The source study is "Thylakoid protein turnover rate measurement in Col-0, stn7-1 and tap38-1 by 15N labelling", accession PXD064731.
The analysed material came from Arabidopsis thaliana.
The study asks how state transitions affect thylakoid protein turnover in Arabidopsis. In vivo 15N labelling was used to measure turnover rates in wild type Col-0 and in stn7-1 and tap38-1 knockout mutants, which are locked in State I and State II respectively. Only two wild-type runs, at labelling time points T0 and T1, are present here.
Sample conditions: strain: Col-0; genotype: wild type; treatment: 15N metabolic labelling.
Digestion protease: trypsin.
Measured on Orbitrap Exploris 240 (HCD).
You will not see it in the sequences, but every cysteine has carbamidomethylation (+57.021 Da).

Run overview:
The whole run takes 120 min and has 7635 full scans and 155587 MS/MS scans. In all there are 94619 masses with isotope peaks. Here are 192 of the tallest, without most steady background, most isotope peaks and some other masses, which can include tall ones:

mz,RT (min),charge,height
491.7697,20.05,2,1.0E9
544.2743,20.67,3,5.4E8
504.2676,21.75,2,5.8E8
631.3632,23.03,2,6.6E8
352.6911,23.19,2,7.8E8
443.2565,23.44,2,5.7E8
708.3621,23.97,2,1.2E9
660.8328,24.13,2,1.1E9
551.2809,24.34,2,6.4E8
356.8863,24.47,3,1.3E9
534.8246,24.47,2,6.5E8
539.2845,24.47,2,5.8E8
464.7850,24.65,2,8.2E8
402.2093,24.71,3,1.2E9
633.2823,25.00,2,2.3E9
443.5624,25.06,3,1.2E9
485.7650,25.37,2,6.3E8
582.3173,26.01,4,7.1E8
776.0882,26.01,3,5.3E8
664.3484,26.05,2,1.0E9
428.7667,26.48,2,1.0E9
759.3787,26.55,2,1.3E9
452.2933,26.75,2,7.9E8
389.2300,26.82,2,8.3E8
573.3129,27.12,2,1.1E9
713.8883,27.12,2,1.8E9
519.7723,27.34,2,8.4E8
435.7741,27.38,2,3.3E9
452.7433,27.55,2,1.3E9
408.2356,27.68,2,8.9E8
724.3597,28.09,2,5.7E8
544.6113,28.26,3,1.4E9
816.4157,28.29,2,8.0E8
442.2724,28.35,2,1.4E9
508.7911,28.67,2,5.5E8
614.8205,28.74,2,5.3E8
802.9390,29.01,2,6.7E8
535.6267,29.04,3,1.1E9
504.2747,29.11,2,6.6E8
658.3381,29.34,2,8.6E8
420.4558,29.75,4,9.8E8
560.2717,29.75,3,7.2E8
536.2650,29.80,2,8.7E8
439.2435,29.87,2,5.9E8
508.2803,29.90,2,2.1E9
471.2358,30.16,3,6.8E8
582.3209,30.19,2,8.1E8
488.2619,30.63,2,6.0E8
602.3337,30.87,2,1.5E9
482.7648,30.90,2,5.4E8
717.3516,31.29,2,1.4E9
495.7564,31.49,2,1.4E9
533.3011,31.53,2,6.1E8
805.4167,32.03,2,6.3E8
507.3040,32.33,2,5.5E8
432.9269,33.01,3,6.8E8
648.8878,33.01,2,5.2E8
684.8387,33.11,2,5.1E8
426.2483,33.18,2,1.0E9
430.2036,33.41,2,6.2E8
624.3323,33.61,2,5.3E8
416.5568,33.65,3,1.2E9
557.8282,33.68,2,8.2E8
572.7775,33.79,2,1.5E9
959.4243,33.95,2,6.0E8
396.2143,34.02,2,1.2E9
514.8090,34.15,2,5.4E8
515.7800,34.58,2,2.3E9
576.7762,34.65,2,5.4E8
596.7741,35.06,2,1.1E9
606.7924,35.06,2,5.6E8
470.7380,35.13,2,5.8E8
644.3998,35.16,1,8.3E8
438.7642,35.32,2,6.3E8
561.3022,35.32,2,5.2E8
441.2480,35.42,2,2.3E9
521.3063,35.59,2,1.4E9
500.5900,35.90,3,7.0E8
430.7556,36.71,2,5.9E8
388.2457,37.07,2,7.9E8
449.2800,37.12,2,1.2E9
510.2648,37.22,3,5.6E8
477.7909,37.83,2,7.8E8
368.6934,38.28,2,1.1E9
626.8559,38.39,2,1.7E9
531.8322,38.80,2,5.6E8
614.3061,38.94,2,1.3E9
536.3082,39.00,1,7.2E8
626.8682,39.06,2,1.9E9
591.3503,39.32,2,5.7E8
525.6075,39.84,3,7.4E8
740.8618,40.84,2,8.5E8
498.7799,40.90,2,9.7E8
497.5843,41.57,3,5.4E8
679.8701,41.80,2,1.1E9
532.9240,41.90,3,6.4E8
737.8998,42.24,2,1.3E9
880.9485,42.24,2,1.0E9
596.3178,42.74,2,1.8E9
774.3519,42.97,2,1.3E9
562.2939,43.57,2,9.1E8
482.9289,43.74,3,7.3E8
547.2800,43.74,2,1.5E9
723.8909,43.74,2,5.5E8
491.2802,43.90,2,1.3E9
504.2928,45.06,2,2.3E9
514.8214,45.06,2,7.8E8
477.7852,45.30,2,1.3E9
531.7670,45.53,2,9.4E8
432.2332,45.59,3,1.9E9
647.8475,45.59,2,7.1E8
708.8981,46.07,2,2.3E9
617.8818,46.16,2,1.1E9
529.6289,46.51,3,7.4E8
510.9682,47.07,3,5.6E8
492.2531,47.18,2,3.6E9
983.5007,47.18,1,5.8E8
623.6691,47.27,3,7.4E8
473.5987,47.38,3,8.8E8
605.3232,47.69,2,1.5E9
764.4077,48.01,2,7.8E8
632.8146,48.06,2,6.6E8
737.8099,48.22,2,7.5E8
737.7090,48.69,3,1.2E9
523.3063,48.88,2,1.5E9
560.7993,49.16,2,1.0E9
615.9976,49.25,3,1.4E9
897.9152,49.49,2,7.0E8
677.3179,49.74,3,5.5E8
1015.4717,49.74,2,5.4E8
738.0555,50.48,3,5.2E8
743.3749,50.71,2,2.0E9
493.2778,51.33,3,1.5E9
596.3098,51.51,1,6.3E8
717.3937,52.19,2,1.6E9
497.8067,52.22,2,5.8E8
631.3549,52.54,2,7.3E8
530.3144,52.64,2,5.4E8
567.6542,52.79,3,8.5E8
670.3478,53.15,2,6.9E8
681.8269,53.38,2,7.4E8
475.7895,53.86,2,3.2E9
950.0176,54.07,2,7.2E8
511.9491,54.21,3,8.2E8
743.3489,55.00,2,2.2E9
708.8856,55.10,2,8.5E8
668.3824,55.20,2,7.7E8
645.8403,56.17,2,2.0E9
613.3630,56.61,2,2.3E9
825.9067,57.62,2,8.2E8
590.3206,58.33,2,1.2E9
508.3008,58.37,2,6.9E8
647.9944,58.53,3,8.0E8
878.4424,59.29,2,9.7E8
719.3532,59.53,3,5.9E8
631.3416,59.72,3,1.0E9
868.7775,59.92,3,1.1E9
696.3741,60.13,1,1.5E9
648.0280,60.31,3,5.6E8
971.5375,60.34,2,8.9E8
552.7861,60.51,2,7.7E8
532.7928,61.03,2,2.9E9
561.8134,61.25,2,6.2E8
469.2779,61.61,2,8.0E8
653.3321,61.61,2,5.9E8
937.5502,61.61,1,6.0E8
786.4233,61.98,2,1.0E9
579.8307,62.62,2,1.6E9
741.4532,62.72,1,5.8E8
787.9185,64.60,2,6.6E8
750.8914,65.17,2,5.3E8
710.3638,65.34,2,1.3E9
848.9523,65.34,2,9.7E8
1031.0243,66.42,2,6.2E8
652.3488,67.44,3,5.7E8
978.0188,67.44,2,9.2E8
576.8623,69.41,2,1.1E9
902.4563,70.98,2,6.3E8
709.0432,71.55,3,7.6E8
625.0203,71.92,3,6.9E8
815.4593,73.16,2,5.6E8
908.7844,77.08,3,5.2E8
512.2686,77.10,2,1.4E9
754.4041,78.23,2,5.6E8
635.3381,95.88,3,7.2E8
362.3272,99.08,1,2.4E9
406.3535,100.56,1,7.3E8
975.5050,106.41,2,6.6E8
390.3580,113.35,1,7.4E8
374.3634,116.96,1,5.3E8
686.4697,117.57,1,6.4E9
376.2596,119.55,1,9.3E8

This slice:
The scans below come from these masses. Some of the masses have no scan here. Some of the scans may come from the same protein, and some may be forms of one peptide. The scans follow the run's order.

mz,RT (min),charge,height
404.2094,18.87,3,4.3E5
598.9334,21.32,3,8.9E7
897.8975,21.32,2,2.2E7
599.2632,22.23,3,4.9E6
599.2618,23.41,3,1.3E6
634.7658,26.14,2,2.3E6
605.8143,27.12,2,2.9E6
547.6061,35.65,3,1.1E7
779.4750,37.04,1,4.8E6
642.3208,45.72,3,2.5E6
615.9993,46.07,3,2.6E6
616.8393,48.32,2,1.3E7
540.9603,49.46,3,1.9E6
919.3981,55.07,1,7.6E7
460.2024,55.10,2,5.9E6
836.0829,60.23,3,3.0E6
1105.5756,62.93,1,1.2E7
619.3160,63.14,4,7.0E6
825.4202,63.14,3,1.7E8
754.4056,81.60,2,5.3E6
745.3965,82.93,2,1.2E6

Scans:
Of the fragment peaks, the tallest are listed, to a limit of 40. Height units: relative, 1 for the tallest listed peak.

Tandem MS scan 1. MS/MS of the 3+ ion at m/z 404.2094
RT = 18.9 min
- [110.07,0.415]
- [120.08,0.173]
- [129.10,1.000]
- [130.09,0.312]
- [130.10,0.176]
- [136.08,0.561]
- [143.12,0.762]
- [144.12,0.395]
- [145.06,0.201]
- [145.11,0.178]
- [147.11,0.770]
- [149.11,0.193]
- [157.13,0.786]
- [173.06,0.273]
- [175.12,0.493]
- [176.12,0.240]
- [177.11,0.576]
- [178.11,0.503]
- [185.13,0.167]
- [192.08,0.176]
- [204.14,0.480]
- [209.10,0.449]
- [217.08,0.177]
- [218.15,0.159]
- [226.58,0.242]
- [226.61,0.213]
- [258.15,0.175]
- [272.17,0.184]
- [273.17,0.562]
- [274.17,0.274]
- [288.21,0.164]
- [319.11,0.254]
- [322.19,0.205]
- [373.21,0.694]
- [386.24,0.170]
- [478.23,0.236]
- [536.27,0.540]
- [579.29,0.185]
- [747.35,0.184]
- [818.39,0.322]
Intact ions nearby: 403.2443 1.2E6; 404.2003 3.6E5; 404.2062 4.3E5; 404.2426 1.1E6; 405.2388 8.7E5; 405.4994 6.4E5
Interpretation: ALAHADIDEAGK, 99%
Protein: Cytochrome b6-f complex iron-sulfur subunit, chloroplastic (petC, Q9ZR03)
Fragment annotation: 147.11 is y1+ | 204.14 is y2+ | 747.35 is y7+ | 818.39 is y8+ | 478.23 is y9++ | 185.13 is b2+ | 579.29 is b6+ | 129.10 is y1-H2O+ | 130.09 is y1-NH3+ | 258.15 is y3-NH3+ | 157.13 is a2+ | 322.19 is int(LAH) | 110.07 is immonium H

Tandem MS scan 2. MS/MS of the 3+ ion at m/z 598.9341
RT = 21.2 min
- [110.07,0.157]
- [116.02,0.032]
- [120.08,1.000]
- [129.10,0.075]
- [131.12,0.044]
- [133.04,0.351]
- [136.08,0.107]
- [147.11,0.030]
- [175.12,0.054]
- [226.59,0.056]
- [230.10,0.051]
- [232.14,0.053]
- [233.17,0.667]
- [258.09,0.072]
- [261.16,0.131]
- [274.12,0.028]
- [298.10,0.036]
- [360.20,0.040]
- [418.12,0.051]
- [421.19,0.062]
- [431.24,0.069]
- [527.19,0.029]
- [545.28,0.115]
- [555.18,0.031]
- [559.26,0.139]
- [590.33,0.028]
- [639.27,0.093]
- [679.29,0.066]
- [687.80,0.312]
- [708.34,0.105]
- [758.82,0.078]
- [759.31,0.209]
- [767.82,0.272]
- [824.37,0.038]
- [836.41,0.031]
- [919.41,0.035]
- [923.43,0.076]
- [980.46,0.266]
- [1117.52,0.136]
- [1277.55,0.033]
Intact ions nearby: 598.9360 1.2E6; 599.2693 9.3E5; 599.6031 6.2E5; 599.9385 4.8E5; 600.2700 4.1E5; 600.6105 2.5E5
Interpretation: FLCPCHGSQYNAQGR, 99%
Protein: Cytochrome b6-f complex iron-sulfur subunit, chloroplastic (petC, Q9ZR03)
Fragment annotation: 175.12 is y1+ | 232.14 is y2+ | 360.20 is y3+ | 431.24 is y4+ | 545.28 is y5+ | 708.34 is y6+ | 836.41 is y7+ | 923.43 is y8+ | 980.46 is y9+ | 1117.52 is y10+ | 559.26 is y10++ | 1277.55 is y11+ | 639.27 is y11++ | 687.80 is y12++ | 767.82 is y13++ | 824.37 is y14++ | 261.16 is b2+ | 421.19 is b3+ | 679.29 is y12-NH3++ | 758.82 is y13-H2O++ | 759.31 is y13-NH3++ | 233.17 is a2+ | 230.10 is int(CP-CO) | 258.09 is int(CP) | 274.12 is int(LC) | 298.10 is int(CH) | 418.12 is int(CPC) | 555.18 is int(CPCH) | 110.07 is immonium H | 120.08 is immonium F | 133.04 is immonium C(cam) | 136.08 is immonium Y

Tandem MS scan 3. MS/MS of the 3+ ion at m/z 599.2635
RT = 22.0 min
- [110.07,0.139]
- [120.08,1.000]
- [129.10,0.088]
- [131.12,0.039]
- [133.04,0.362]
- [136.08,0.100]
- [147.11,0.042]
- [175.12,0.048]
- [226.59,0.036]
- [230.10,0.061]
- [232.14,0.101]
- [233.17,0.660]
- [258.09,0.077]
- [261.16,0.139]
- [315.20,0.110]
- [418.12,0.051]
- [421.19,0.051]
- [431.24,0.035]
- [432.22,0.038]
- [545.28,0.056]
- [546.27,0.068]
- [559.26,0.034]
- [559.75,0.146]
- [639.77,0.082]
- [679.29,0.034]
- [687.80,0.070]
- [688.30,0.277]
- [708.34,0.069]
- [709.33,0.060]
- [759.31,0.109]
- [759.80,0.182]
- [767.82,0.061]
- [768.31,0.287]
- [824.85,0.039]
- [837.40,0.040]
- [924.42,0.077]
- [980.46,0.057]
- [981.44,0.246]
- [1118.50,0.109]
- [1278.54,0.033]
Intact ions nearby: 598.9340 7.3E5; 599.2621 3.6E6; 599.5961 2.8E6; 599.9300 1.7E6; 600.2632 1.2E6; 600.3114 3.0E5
Interpretation: FLCPCHGSQYNAQ[Deamidated]GR, 35%; alternatively FLCPCHGSQ[Deamidated]YNAQGR, 30%; alternatively FLCPCHGSQYN[Deamidated]AQGR, 30%
The peaks do not settle the modification site.
Protein: Cytochrome b6-f complex iron-sulfur subunit, chloroplastic (petC, Q9ZR03)
Fragment annotation, taking the likeliest candidate: 175.12 is y1+ | 232.14 is y2+ | 432.22 is y4+ | 546.27 is y5+ | 709.33 is y6+ | 837.40 is y7+ | 924.42 is y8+ | 981.44 is y9+ | 1118.50 is y10+ | 559.75 is y10++ | 1278.54 is y11+ | 639.77 is y11++ | 688.30 is y12++ | 768.31 is y13++ | 824.85 is y14++ | 261.16 is b2+ | 421.19 is b3+ | 679.29 is y12-H2O++ | 759.31 is y13-H2O++ | 759.80 is y13-NH3++ | 233.17 is a2+ | 230.10 is int(CP-CO) | 258.09 is int(CP) | 418.12 is int(CPC) | 110.07 is immonium H | 120.08 is immonium F | 133.04 is immonium C(cam) | 136.08 is immonium Y

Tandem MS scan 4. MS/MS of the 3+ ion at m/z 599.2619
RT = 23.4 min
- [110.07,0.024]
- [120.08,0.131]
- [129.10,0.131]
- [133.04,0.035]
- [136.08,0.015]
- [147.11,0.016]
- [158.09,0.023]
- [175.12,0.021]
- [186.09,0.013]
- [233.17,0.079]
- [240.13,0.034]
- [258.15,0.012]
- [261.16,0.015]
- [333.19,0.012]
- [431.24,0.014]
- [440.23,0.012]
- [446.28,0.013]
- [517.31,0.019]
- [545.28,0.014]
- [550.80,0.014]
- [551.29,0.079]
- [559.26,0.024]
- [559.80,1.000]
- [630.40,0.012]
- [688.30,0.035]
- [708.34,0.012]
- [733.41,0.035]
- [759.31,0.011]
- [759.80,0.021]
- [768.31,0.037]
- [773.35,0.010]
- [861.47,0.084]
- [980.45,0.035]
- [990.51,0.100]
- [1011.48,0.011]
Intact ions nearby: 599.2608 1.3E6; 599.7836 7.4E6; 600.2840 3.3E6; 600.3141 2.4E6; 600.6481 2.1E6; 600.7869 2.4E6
Interpretation: none found

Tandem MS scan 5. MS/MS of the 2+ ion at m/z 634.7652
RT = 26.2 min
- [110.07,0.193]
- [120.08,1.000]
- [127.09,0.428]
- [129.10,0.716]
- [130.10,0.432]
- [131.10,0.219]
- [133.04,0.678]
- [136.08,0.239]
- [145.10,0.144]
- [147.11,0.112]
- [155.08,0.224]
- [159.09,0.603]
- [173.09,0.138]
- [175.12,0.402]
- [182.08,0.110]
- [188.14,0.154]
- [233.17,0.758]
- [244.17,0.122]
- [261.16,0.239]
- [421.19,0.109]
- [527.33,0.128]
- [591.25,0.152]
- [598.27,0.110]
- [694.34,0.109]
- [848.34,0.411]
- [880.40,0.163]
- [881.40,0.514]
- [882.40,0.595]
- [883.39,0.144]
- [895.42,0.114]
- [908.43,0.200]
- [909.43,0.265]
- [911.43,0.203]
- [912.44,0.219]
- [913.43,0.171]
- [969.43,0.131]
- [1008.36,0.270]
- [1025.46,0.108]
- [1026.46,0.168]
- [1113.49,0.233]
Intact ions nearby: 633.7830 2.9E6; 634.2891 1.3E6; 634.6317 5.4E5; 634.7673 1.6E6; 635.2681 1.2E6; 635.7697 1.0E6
Compared with scan 2, the neutral mass is about 526.26 Da lighter. Shared peaks include that scan's b2+ and b3+. Moved by the same mass: that scan's y6+ to 182.08 (y1+ here), y10+ to 591.25 (y5+ here).
Interpretation: FLCPCHGSQY, 60%
Protein: Cytochrome b6-f complex iron-sulfur subunit, chloroplastic (petC, Q9ZR03), if the peptide is right
Fragment annotation: 182.08 is y1+ | 591.25 is y5+ | 848.34 is y7+ | 1008.36 is y8+ | 261.16 is b2+ | 421.19 is b3+ | 233.17 is a2+ | 110.07 is immonium H | 120.08 is immonium F | 133.04 is immonium C(cam) | 136.08 is immonium Y

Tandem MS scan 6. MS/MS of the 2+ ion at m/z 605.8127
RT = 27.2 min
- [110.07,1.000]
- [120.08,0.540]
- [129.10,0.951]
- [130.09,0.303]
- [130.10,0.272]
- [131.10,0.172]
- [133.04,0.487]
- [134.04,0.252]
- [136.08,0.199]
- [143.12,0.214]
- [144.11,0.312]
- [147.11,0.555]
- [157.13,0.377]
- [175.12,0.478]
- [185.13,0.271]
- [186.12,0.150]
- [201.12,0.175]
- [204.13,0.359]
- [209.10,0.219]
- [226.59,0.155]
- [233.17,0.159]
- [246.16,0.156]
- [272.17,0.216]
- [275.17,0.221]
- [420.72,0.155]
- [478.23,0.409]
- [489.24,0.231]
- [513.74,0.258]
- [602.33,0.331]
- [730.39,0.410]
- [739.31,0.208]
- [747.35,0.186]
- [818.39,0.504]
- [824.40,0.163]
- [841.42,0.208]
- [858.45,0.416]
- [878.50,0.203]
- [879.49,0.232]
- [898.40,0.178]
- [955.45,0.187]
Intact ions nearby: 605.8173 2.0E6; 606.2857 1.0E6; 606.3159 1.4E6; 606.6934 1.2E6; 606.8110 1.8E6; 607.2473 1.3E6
The same neutral mass as scan 1, in a different charge state, but 8 min later. The peaks in common include that scan's b2+, y1+, y2+, y7+, y8+ and y9++.
Interpretation: ALAHADIDEAGK, 99%
Protein: Cytochrome b6-f complex iron-sulfur subunit, chloroplastic (petC, Q9ZR03)
Fragment annotation: 147.11 is y1+ | 204.13 is y2+ | 275.17 is y3+ | 747.35 is y7+ | 818.39 is y8+ | 955.45 is y9+ | 478.23 is y9++ | 513.74 is y10++ | 185.13 is b2+ | 129.10 is y1-H2O+ | 130.09 is y1-NH3+ | 186.12 is y2-H2O+ | 157.13 is a2+ | 110.07 is immonium H

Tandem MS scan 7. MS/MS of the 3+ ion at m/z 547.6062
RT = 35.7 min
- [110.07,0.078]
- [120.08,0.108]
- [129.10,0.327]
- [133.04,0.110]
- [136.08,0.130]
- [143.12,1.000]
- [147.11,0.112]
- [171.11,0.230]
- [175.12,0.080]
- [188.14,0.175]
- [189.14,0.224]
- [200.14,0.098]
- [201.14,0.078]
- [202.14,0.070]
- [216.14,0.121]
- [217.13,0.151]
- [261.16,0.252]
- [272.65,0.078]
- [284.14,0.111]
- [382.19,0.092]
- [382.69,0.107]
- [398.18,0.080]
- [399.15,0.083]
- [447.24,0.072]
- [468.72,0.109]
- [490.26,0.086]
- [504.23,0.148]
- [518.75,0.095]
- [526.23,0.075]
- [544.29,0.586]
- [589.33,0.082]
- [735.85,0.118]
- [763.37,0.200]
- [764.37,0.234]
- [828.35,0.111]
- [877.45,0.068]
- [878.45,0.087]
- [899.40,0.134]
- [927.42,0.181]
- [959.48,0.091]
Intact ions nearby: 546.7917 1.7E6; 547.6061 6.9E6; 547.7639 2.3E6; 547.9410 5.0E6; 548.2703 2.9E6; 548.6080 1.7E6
Interpretation: AVCTHLGCVVPWNK, 99%
Protein: Cytochrome b6-f complex iron-sulfur subunit, chloroplastic (petC, Q9ZR03)
Fragment annotation: 147.11 is y1+ | 261.16 is y2+ | 447.24 is y3+ | 544.29 is y4+ | 272.65 is y4++ | 959.48 is y8+ | 735.85 is y12++ | 171.11 is b2+ | 899.40 is b8+ | 129.10 is y1-H2O+ | 143.12 is a2+ | 284.14 is int(PW) | 398.18 is int(PWN) | 110.07 is immonium H | 133.04 is immonium C(cam)

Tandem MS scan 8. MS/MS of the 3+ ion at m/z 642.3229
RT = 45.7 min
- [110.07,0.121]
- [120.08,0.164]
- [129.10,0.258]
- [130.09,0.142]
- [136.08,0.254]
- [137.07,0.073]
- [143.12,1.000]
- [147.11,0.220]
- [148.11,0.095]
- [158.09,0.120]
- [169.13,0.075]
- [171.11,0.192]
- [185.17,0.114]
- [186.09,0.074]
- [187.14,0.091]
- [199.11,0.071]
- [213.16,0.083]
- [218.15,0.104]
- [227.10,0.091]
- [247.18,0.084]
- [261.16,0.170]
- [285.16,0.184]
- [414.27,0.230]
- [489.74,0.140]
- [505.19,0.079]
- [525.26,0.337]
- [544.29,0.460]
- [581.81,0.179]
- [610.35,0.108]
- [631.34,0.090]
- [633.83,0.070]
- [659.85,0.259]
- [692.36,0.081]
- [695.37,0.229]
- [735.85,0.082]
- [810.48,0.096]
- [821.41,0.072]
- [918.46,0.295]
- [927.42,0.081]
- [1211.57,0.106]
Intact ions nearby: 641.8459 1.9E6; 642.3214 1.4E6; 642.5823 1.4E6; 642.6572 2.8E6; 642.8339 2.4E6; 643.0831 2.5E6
Against scan 7, the neutral mass is about 284.15 Da heavier. The peaks in common include that scan's y1+, y2+, y4+ and y12++.
Interpretation: GINAVCTHLGCVVPWNK, 90%
Protein: Cytochrome b6-f complex iron-sulfur subunit, chloroplastic (petC, Q9ZR03)
Fragment annotation: 147.11 is y1+ | 261.16 is y2+ | 544.29 is y4+ | 735.85 is y12++ | 171.11 is b2+ | 285.16 is b3+ | 129.10 is y1-H2O+ | 130.09 is y1-NH3+ | 143.12 is a2+ | 110.07 is immonium H

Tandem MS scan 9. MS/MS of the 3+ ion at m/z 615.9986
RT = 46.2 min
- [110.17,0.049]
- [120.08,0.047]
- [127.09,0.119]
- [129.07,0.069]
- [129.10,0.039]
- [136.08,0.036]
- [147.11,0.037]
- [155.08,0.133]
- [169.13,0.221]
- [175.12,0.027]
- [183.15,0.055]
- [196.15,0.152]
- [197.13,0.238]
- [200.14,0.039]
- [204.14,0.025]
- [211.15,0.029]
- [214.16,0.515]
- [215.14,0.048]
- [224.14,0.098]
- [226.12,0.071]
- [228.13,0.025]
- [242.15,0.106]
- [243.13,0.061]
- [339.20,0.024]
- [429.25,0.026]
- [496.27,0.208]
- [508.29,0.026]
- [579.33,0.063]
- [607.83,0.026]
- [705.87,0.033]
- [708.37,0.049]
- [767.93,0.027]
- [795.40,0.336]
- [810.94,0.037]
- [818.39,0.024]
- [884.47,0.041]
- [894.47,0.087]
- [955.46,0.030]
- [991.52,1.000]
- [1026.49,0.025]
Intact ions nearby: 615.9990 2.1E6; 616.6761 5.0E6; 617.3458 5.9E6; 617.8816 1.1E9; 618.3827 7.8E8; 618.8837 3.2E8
Against scan 6, this peptide measures about 635.36 Da heavier. Recurring here: scan 6's y1+, y2+, y8+ and y9+.
Interpretation: GPAPLSLALAHADIDEAGK, 90%
Protein: Cytochrome b6-f complex iron-sulfur subunit, chloroplastic (petC, Q9ZR03)
Fragment annotation: 147.11 is y1+ | 204.14 is y2+ | 818.39 is y8+ | 955.46 is y9+ | 1026.49 is y10+ | 705.87 is y14++ | 810.94 is y16++ | 155.08 is b2+ | 226.12 is b3+ | 607.83 is b13++ | 129.10 is y1-H2O+ | 127.09 is a2+

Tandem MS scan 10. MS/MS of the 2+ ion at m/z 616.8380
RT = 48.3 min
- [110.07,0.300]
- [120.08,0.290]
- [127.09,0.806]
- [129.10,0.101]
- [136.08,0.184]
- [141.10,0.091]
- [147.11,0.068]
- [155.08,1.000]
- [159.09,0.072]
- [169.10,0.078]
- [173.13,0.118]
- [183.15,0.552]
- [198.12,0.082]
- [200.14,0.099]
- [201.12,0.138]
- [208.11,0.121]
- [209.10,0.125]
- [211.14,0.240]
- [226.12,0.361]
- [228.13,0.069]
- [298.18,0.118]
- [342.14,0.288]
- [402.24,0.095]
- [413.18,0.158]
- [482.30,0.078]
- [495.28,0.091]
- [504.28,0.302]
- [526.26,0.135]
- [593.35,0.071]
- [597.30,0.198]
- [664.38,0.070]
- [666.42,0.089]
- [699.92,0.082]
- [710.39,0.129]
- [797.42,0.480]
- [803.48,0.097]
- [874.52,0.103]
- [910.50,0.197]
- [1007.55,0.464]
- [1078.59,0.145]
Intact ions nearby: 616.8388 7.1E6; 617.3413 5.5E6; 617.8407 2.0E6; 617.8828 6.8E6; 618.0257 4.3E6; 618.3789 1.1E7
Compared with scan 9, the neutral mass is about 613.31 Da lighter. Shared peaks include that scan's b2+ and b3+. Shifted by that mass, divided by the ion's charge: that scan's y9+ to 342.14 (y3+ here), y10+ to 413.18 (y4+ here), y16++ to 504.28 (y10++ here).
Interpretation: GPAPLSLALAHAD, 99%
Protein: Cytochrome b6-f complex iron-sulfur subunit, chloroplastic (petC, Q9ZR03)
Fragment annotation: 342.14 is y3+ | 413.18 is y4+ | 526.26 is y5+ | 597.30 is y6+ | 710.39 is y7+ | 797.42 is y8+ | 910.50 is y9+ | 1007.55 is y10+ | 504.28 is y10++ | 1078.59 is y11+ | 155.08 is b2+ | 226.12 is b3+ | 495.28 is y10-H2O++ | 208.11 is b3-H2O+ | 127.09 is a2+ | 198.12 is a3+ | 141.10 is int(PA-CO) | 169.10 is int(PA) | 173.13 is int(LS-CO) | 183.15 is int(PL-CO) | 201.12 is int(LS) | 209.10 is int(AH) | 211.14 is int(PL) | 298.18 is int(PLS) | 482.30 is int(PLSLA) | 110.07 is immonium H

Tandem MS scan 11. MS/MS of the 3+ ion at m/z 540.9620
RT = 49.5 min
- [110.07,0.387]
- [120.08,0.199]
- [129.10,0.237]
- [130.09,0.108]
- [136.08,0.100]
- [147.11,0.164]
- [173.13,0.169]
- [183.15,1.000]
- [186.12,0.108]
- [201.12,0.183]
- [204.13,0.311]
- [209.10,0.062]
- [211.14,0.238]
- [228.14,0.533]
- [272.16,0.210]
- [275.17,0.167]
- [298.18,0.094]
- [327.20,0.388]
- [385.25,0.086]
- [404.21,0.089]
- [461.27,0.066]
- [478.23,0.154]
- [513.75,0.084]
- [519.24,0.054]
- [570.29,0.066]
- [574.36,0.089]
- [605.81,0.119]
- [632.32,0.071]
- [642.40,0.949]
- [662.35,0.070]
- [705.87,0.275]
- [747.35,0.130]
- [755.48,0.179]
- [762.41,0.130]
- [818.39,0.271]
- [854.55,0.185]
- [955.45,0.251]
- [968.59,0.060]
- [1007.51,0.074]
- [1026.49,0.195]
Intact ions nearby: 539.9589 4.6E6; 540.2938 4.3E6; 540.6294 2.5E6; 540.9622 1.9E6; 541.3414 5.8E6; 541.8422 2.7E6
Relative to scan 9, this peptide measures about 225.11 Da lighter. The peaks in common include that scan's y1+, y2+, y8+, y9+, y10+ and y14++.
Interpretation: PLSLALAHADIDEAGK, 99%
Protein: Cytochrome b6-f complex iron-sulfur subunit, chloroplastic (petC, Q9ZR03)
Fragment annotation: 147.11 is y1+ | 204.13 is y2+ | 275.17 is y3+ | 404.21 is y4+ | 519.24 is y5+ | 632.32 is y6+ | 747.35 is y7+ | 818.39 is y8+ | 955.45 is y9+ | 478.23 is y9++ | 1026.49 is y10+ | 513.75 is y10++ | 570.29 is y11++ | 605.81 is y12++ | 662.35 is y13++ | 705.87 is y14++ | 762.41 is y15++ | 211.14 is b2+ | 298.18 is b3+ | 129.10 is y1-H2O+ | 130.09 is y1-NH3+ | 186.12 is y2-H2O+ | 183.15 is a2+ | 173.13 is int(LS-CO) | 201.12 is int(LS) | 209.10 is int(AH) | 272.16 is int(SLA) | 385.25 is int(LSLA) | 110.07 is immonium H

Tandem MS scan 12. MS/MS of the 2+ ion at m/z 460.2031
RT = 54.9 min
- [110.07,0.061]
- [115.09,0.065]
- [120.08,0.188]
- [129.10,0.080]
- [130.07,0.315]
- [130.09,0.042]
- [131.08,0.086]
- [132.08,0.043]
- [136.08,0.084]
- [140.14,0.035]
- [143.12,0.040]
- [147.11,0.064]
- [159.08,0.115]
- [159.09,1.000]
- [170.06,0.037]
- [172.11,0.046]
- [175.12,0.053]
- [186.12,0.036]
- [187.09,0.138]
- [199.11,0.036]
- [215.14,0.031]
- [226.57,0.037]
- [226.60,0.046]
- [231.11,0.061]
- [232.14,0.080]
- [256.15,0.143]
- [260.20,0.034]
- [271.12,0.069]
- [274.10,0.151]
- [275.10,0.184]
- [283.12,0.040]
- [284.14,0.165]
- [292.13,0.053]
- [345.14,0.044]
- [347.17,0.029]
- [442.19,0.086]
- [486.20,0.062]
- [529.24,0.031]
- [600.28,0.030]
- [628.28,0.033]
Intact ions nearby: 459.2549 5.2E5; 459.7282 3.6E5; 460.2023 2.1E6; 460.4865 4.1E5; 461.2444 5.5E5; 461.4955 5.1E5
Interpretation: TGDAPWWS, 99%
Protein: Cytochrome b6-f complex iron-sulfur subunit, chloroplastic (petC, Q9ZR03)
Fragment annotation: 292.13 is y2+ | 159.08 is b2+ | 274.10 is b3+ | 345.14 is b4+ | 442.19 is b5+ | 628.28 is b6+ | 131.08 is a2+ | 600.28 is a6+ | 159.09 is immonium W

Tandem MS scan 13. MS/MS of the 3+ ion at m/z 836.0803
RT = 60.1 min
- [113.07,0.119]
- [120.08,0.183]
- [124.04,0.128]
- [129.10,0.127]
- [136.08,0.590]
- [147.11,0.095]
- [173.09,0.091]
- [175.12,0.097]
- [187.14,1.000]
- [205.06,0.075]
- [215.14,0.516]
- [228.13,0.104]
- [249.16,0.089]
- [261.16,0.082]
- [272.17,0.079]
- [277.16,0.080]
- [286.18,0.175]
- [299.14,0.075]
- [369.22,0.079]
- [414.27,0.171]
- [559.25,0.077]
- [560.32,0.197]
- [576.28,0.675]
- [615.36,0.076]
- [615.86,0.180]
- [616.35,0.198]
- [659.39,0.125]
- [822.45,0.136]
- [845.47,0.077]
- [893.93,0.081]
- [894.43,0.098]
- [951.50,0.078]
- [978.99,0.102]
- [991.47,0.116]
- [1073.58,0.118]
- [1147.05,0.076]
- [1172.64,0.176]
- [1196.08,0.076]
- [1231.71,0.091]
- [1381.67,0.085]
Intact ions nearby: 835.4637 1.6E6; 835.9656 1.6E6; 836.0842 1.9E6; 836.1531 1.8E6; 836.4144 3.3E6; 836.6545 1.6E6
Interpretation: TLATYGINAVCTHLGCVVPW[Dioxidation]NK, 40%
Protein: Cytochrome b6-f complex iron-sulfur subunit, chloroplastic (petC, Q9ZR03), if the peptide is right
Fragment annotation: 147.11 is y1+ | 261.16 is y2+ | 576.28 is y4+ | 991.47 is y8+ | 893.93 is y15++ | 978.99 is y17++ | 215.14 is b2+ | 286.18 is b3+ | 129.10 is y1-H2O+ | 559.25 is y4-NH3+ | 369.22 is b4-H2O+ | 187.14 is a2+ | 173.09 is int(AT) | 228.13 is int(IN) | 136.08 is immonium Y | 894.43 is y15++ 13C

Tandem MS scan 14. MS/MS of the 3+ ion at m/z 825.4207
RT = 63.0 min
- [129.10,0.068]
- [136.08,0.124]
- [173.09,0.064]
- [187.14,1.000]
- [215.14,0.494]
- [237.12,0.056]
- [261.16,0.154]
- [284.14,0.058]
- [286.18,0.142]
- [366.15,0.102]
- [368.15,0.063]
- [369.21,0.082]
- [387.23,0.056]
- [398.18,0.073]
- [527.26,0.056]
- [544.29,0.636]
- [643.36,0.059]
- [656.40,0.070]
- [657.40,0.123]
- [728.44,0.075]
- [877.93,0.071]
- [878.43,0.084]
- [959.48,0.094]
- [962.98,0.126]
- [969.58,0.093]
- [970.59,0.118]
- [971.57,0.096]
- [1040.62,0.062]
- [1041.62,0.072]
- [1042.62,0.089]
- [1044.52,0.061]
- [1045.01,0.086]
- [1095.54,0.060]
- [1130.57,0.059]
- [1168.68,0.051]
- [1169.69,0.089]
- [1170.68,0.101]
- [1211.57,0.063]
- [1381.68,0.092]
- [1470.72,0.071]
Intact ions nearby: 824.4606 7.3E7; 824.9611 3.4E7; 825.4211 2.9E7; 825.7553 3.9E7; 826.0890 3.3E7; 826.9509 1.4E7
Relative to scan 7, this peptide measures about 833.44 Da heavier. Recurring here: that scan's y2+, y4+ and y8+.
Interpretation: TLATYGINAVCTHLGCVVPWNK, 90%
Protein: Cytochrome b6-f complex iron-sulfur subunit, chloroplastic (petC, Q9ZR03)
Fragment annotation: 261.16 is y2+ | 544.29 is y4+ | 643.36 is y5+ | 959.48 is y8+ | 1470.72 is y12+ | 877.93 is y15++ | 962.98 is y17++ | 1044.52 is y18++ | 1130.57 is y20++ | 215.14 is b2+ | 286.18 is b3+ | 387.23 is b4+ | 129.10 is y1-H2O+ | 527.26 is y4-NH3+ | 369.21 is b4-H2O+ | 187.14 is a2+ | 173.09 is int(AT) | 284.14 is int(PW) | 398.18 is int(PWN) | 136.08 is immonium Y | 878.43 is y15++ 13C

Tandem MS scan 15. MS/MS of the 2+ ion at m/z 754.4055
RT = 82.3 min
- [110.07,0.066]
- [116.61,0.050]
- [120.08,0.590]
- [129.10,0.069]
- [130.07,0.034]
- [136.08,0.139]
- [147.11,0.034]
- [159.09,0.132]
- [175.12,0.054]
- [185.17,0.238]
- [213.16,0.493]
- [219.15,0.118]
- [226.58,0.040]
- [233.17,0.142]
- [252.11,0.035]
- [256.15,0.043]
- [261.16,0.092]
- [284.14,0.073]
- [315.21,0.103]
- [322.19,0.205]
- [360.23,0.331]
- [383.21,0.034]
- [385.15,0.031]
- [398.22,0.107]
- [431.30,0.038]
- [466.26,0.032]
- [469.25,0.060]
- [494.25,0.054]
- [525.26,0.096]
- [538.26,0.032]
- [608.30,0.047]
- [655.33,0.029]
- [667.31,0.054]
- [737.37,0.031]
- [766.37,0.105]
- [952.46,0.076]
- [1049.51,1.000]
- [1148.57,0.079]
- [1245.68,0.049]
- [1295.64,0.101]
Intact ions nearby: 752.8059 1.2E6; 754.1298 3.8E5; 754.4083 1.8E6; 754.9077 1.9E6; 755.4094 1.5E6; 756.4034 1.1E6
Interpretation: VLFVPWVETDFR, 99%
Protein: Cytochrome b6-f complex iron-sulfur subunit, chloroplastic (petC, Q9ZR03)
Fragment annotation: 175.12 is y1+ | 322.19 is y2+ | 538.26 is y4+ | 667.31 is y5+ | 766.37 is y6+ | 952.46 is y7+ | 1049.51 is y8+ | 525.26 is y8++ | 1148.57 is y9+ | 1295.64 is y10+ | 213.16 is b2+ | 360.23 is b3+ | 185.17 is a2+ | 233.17 is int(LF-CO) | 256.15 is int(PW-CO) | 261.16 is int(LF) | 284.14 is int(PW) | 383.21 is int(VPW) | 120.08 is immonium F | 159.09 is immonium W

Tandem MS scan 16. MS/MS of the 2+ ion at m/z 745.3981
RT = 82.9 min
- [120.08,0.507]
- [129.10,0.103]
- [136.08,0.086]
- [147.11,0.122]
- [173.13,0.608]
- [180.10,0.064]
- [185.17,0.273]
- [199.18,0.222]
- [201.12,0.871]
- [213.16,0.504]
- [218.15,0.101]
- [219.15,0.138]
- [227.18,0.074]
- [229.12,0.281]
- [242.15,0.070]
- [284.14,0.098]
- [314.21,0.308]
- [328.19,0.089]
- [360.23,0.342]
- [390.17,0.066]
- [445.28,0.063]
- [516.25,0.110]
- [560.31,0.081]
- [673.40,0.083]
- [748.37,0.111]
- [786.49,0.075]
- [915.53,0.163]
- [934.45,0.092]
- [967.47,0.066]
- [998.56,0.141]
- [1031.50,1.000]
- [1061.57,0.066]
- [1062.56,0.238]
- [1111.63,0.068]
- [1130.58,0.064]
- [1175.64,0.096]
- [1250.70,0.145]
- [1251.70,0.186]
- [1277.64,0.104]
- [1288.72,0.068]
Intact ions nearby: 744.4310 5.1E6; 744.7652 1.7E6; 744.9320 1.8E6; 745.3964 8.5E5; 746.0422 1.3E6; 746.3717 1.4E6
Interpretation: VLFVPWVETD[Dehydrated]FR, 25%; alternatively VLFVPWVET[Dehydrated]DFR, 10%; alternatively VLFVPWVE[Dehydrated]TDFR, 5%
The peaks do not settle the modification site.
Protein: Cytochrome b6-f complex iron-sulfur subunit, chloroplastic (petC, Q9ZR03), if the peptide is right
Fragment annotation, taking the likeliest candidate: 748.37 is y6+ | 934.45 is y7+ | 1031.50 is y8+ | 1130.58 is y9+ | 1277.64 is y10+ | 213.16 is b2+ | 360.23 is b3+ | 185.17 is a2+ | 516.25 is int(WVET) | 120.08 is immonium F

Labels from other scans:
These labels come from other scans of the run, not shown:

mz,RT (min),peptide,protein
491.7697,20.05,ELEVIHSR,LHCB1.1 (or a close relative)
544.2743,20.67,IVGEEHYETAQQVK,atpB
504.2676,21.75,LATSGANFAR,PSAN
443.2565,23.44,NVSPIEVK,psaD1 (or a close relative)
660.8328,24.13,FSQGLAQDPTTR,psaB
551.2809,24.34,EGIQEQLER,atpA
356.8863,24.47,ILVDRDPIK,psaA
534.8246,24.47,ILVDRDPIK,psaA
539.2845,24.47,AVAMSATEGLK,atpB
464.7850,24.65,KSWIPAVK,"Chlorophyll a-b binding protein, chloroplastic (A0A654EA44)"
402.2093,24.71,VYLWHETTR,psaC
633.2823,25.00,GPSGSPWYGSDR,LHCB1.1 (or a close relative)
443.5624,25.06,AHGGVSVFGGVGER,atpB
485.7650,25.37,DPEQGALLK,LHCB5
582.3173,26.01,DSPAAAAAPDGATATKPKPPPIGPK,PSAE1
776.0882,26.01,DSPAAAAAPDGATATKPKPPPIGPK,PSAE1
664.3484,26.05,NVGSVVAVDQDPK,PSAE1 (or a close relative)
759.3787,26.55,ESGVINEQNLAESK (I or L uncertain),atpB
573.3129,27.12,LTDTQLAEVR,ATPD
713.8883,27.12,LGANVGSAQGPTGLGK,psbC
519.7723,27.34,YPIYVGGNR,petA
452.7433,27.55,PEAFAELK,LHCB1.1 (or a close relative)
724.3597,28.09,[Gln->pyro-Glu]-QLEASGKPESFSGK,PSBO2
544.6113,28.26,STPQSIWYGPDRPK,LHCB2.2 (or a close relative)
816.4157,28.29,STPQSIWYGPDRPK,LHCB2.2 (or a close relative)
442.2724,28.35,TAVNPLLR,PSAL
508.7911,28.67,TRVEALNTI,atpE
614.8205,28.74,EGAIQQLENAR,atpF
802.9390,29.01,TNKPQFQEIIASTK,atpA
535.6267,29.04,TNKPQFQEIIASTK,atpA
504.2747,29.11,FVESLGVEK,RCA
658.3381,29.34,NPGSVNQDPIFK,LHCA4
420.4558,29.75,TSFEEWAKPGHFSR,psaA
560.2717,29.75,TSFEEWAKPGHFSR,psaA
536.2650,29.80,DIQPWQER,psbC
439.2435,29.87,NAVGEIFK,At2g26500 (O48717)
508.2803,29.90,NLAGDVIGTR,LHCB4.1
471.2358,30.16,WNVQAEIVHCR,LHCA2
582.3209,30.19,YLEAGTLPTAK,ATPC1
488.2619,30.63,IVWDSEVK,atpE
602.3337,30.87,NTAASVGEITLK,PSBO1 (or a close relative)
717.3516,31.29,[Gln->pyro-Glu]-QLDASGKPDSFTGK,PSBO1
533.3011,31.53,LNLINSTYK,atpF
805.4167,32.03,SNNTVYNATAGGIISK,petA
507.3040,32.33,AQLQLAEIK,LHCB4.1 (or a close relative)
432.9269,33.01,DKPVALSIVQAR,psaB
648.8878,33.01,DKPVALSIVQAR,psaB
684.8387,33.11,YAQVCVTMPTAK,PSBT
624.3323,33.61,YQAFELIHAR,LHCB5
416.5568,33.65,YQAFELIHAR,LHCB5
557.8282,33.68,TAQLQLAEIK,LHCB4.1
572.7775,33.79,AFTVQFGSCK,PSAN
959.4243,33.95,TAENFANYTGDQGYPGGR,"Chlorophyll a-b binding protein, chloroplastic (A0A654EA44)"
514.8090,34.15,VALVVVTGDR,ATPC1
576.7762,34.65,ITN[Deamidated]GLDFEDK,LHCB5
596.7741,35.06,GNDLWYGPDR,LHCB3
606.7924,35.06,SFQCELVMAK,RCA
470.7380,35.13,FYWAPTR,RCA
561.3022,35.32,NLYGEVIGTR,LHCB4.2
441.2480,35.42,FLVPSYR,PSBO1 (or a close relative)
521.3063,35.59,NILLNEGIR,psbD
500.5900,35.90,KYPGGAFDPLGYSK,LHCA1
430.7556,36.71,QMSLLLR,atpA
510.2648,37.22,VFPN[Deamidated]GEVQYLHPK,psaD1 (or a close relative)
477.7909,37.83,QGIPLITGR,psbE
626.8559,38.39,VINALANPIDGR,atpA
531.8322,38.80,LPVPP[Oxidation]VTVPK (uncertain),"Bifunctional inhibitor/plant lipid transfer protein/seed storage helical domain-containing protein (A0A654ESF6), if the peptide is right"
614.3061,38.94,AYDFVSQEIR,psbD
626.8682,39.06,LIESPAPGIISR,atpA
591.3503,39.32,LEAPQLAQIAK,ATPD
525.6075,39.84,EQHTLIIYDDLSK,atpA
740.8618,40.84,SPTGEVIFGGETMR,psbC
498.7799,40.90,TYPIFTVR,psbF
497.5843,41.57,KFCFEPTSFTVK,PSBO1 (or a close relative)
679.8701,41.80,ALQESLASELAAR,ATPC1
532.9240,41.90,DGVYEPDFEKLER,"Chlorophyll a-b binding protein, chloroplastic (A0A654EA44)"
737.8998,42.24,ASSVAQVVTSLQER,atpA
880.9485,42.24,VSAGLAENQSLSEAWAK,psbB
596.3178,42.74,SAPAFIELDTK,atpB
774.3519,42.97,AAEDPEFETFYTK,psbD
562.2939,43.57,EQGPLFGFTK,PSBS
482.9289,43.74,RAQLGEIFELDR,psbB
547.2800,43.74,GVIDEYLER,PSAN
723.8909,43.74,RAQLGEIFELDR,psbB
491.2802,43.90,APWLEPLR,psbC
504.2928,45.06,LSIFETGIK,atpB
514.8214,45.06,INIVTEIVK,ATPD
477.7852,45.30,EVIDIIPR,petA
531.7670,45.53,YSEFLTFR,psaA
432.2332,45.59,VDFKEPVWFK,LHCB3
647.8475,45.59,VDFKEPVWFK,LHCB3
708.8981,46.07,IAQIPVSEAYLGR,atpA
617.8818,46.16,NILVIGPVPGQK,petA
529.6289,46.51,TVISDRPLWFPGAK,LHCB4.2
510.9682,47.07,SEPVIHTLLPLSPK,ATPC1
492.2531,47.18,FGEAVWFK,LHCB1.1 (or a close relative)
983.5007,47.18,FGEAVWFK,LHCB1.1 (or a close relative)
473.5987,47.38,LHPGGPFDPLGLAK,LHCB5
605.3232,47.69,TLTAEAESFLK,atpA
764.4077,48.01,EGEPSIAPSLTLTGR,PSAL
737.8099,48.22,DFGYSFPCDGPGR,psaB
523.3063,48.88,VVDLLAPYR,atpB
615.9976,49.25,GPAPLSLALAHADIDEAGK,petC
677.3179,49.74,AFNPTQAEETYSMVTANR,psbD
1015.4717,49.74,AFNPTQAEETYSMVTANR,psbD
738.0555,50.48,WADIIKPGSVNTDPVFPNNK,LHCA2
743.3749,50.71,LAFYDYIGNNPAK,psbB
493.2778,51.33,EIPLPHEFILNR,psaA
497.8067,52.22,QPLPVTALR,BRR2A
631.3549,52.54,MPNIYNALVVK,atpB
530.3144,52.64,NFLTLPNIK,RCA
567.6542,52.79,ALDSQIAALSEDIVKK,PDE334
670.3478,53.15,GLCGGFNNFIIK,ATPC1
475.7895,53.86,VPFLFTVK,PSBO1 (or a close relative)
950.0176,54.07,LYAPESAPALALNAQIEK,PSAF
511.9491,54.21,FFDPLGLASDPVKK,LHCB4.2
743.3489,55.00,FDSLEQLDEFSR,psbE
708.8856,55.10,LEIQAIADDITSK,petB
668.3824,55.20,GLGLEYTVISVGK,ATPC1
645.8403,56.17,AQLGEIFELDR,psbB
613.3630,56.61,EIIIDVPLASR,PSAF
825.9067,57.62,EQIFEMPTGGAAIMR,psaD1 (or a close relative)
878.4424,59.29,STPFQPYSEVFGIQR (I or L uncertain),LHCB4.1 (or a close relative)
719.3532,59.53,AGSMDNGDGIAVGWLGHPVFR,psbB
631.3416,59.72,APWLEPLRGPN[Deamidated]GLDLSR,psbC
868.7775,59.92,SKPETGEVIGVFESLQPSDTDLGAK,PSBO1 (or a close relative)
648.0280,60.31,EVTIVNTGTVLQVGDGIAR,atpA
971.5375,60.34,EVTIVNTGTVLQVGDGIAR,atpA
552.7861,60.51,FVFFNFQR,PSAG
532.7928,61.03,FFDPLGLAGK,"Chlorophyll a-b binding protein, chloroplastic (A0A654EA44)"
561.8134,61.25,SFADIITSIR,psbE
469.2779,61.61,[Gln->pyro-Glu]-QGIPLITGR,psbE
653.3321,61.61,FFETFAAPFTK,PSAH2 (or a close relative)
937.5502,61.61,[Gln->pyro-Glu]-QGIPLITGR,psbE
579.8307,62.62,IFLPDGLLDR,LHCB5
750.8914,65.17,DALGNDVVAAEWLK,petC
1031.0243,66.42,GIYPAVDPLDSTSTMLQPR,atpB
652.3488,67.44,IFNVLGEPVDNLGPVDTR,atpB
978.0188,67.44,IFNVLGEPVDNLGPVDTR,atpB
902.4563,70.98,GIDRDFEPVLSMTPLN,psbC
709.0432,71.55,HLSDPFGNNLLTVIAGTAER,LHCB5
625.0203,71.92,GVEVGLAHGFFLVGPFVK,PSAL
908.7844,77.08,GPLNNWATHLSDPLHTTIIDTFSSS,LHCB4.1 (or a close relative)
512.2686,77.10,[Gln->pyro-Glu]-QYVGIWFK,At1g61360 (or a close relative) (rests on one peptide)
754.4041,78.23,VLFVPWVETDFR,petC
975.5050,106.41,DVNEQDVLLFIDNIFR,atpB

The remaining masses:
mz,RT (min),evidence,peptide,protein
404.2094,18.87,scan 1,ALAHADIDEAGK,petC
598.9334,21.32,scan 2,FLCPCHGSQYNAQGR,petC
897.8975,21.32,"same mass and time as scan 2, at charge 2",FLCPCHGSQYNAQGR,petC
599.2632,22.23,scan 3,FLCPCHGSQYNAQ[Deamidated]GR (site uncertain),petC
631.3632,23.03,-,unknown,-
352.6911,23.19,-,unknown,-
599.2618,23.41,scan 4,unknown,-
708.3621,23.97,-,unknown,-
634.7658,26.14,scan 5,FLCPCHGSQY (uncertain),"petC, if the peptide is right"
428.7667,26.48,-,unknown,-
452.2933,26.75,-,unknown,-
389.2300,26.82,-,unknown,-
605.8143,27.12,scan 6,ALAHADIDEAGK,petC
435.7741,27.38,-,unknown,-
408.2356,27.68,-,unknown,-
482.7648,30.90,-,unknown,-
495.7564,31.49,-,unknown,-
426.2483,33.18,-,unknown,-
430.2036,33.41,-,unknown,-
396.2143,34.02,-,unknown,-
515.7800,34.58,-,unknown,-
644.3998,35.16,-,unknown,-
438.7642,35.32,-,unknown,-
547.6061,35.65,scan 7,AVCTHLGCVVPWNK,petC
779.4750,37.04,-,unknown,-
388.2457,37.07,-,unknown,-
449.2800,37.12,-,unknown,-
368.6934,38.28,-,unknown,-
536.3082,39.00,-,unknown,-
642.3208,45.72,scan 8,GINAVCTHLGCVVPWNK,petC
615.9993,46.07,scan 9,GPAPLSLALAHADIDEAGK,petC
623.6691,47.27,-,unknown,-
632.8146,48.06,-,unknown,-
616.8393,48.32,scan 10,GPAPLSLALAHAD,petC
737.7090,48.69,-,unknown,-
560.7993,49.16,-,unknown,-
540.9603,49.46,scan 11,PLSLALAHADIDEAGK,petC
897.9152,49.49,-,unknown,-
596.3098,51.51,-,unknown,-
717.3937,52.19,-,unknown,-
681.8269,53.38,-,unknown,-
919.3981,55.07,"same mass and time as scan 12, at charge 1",TGDAPWWS,petC
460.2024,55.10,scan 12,TGDAPWWS,petC
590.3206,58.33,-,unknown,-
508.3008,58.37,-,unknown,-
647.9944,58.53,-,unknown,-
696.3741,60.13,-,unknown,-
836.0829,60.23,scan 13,TLATYGINAVCTHLGCVVPW[Dioxidation]NK (only a guess),"petC, if the peptide is right"
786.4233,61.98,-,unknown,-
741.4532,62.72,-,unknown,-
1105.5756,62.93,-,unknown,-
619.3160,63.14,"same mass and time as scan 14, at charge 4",TLATYGINAVCTHLGCVVPWNK,petC
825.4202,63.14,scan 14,TLATYGINAVCTHLGCVVPWNK,petC
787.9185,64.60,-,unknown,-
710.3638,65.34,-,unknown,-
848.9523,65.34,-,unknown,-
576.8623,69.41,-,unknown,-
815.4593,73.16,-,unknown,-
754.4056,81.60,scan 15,VLFVPWVETDFR,petC
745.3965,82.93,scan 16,VLFVPWVETD[Dehydrated]FR (only a guess),"petC, if the peptide is right"
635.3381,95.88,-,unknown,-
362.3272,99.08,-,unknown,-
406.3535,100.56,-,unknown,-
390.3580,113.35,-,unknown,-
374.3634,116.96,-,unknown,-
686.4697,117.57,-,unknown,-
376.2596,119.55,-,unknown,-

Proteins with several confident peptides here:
- Scans 1, 2, 3, 6, 7, 8, 9, 10, 11, 12, 14 and 15: 10 peptides of Cytochrome b6-f complex iron-sulfur subunit, chloroplastic (petC, Q9ZR03). These scans cover residues 147-168, 173-187 and 191-229 of its 229 residues. Scans 5, 13 and 16 may belong here too.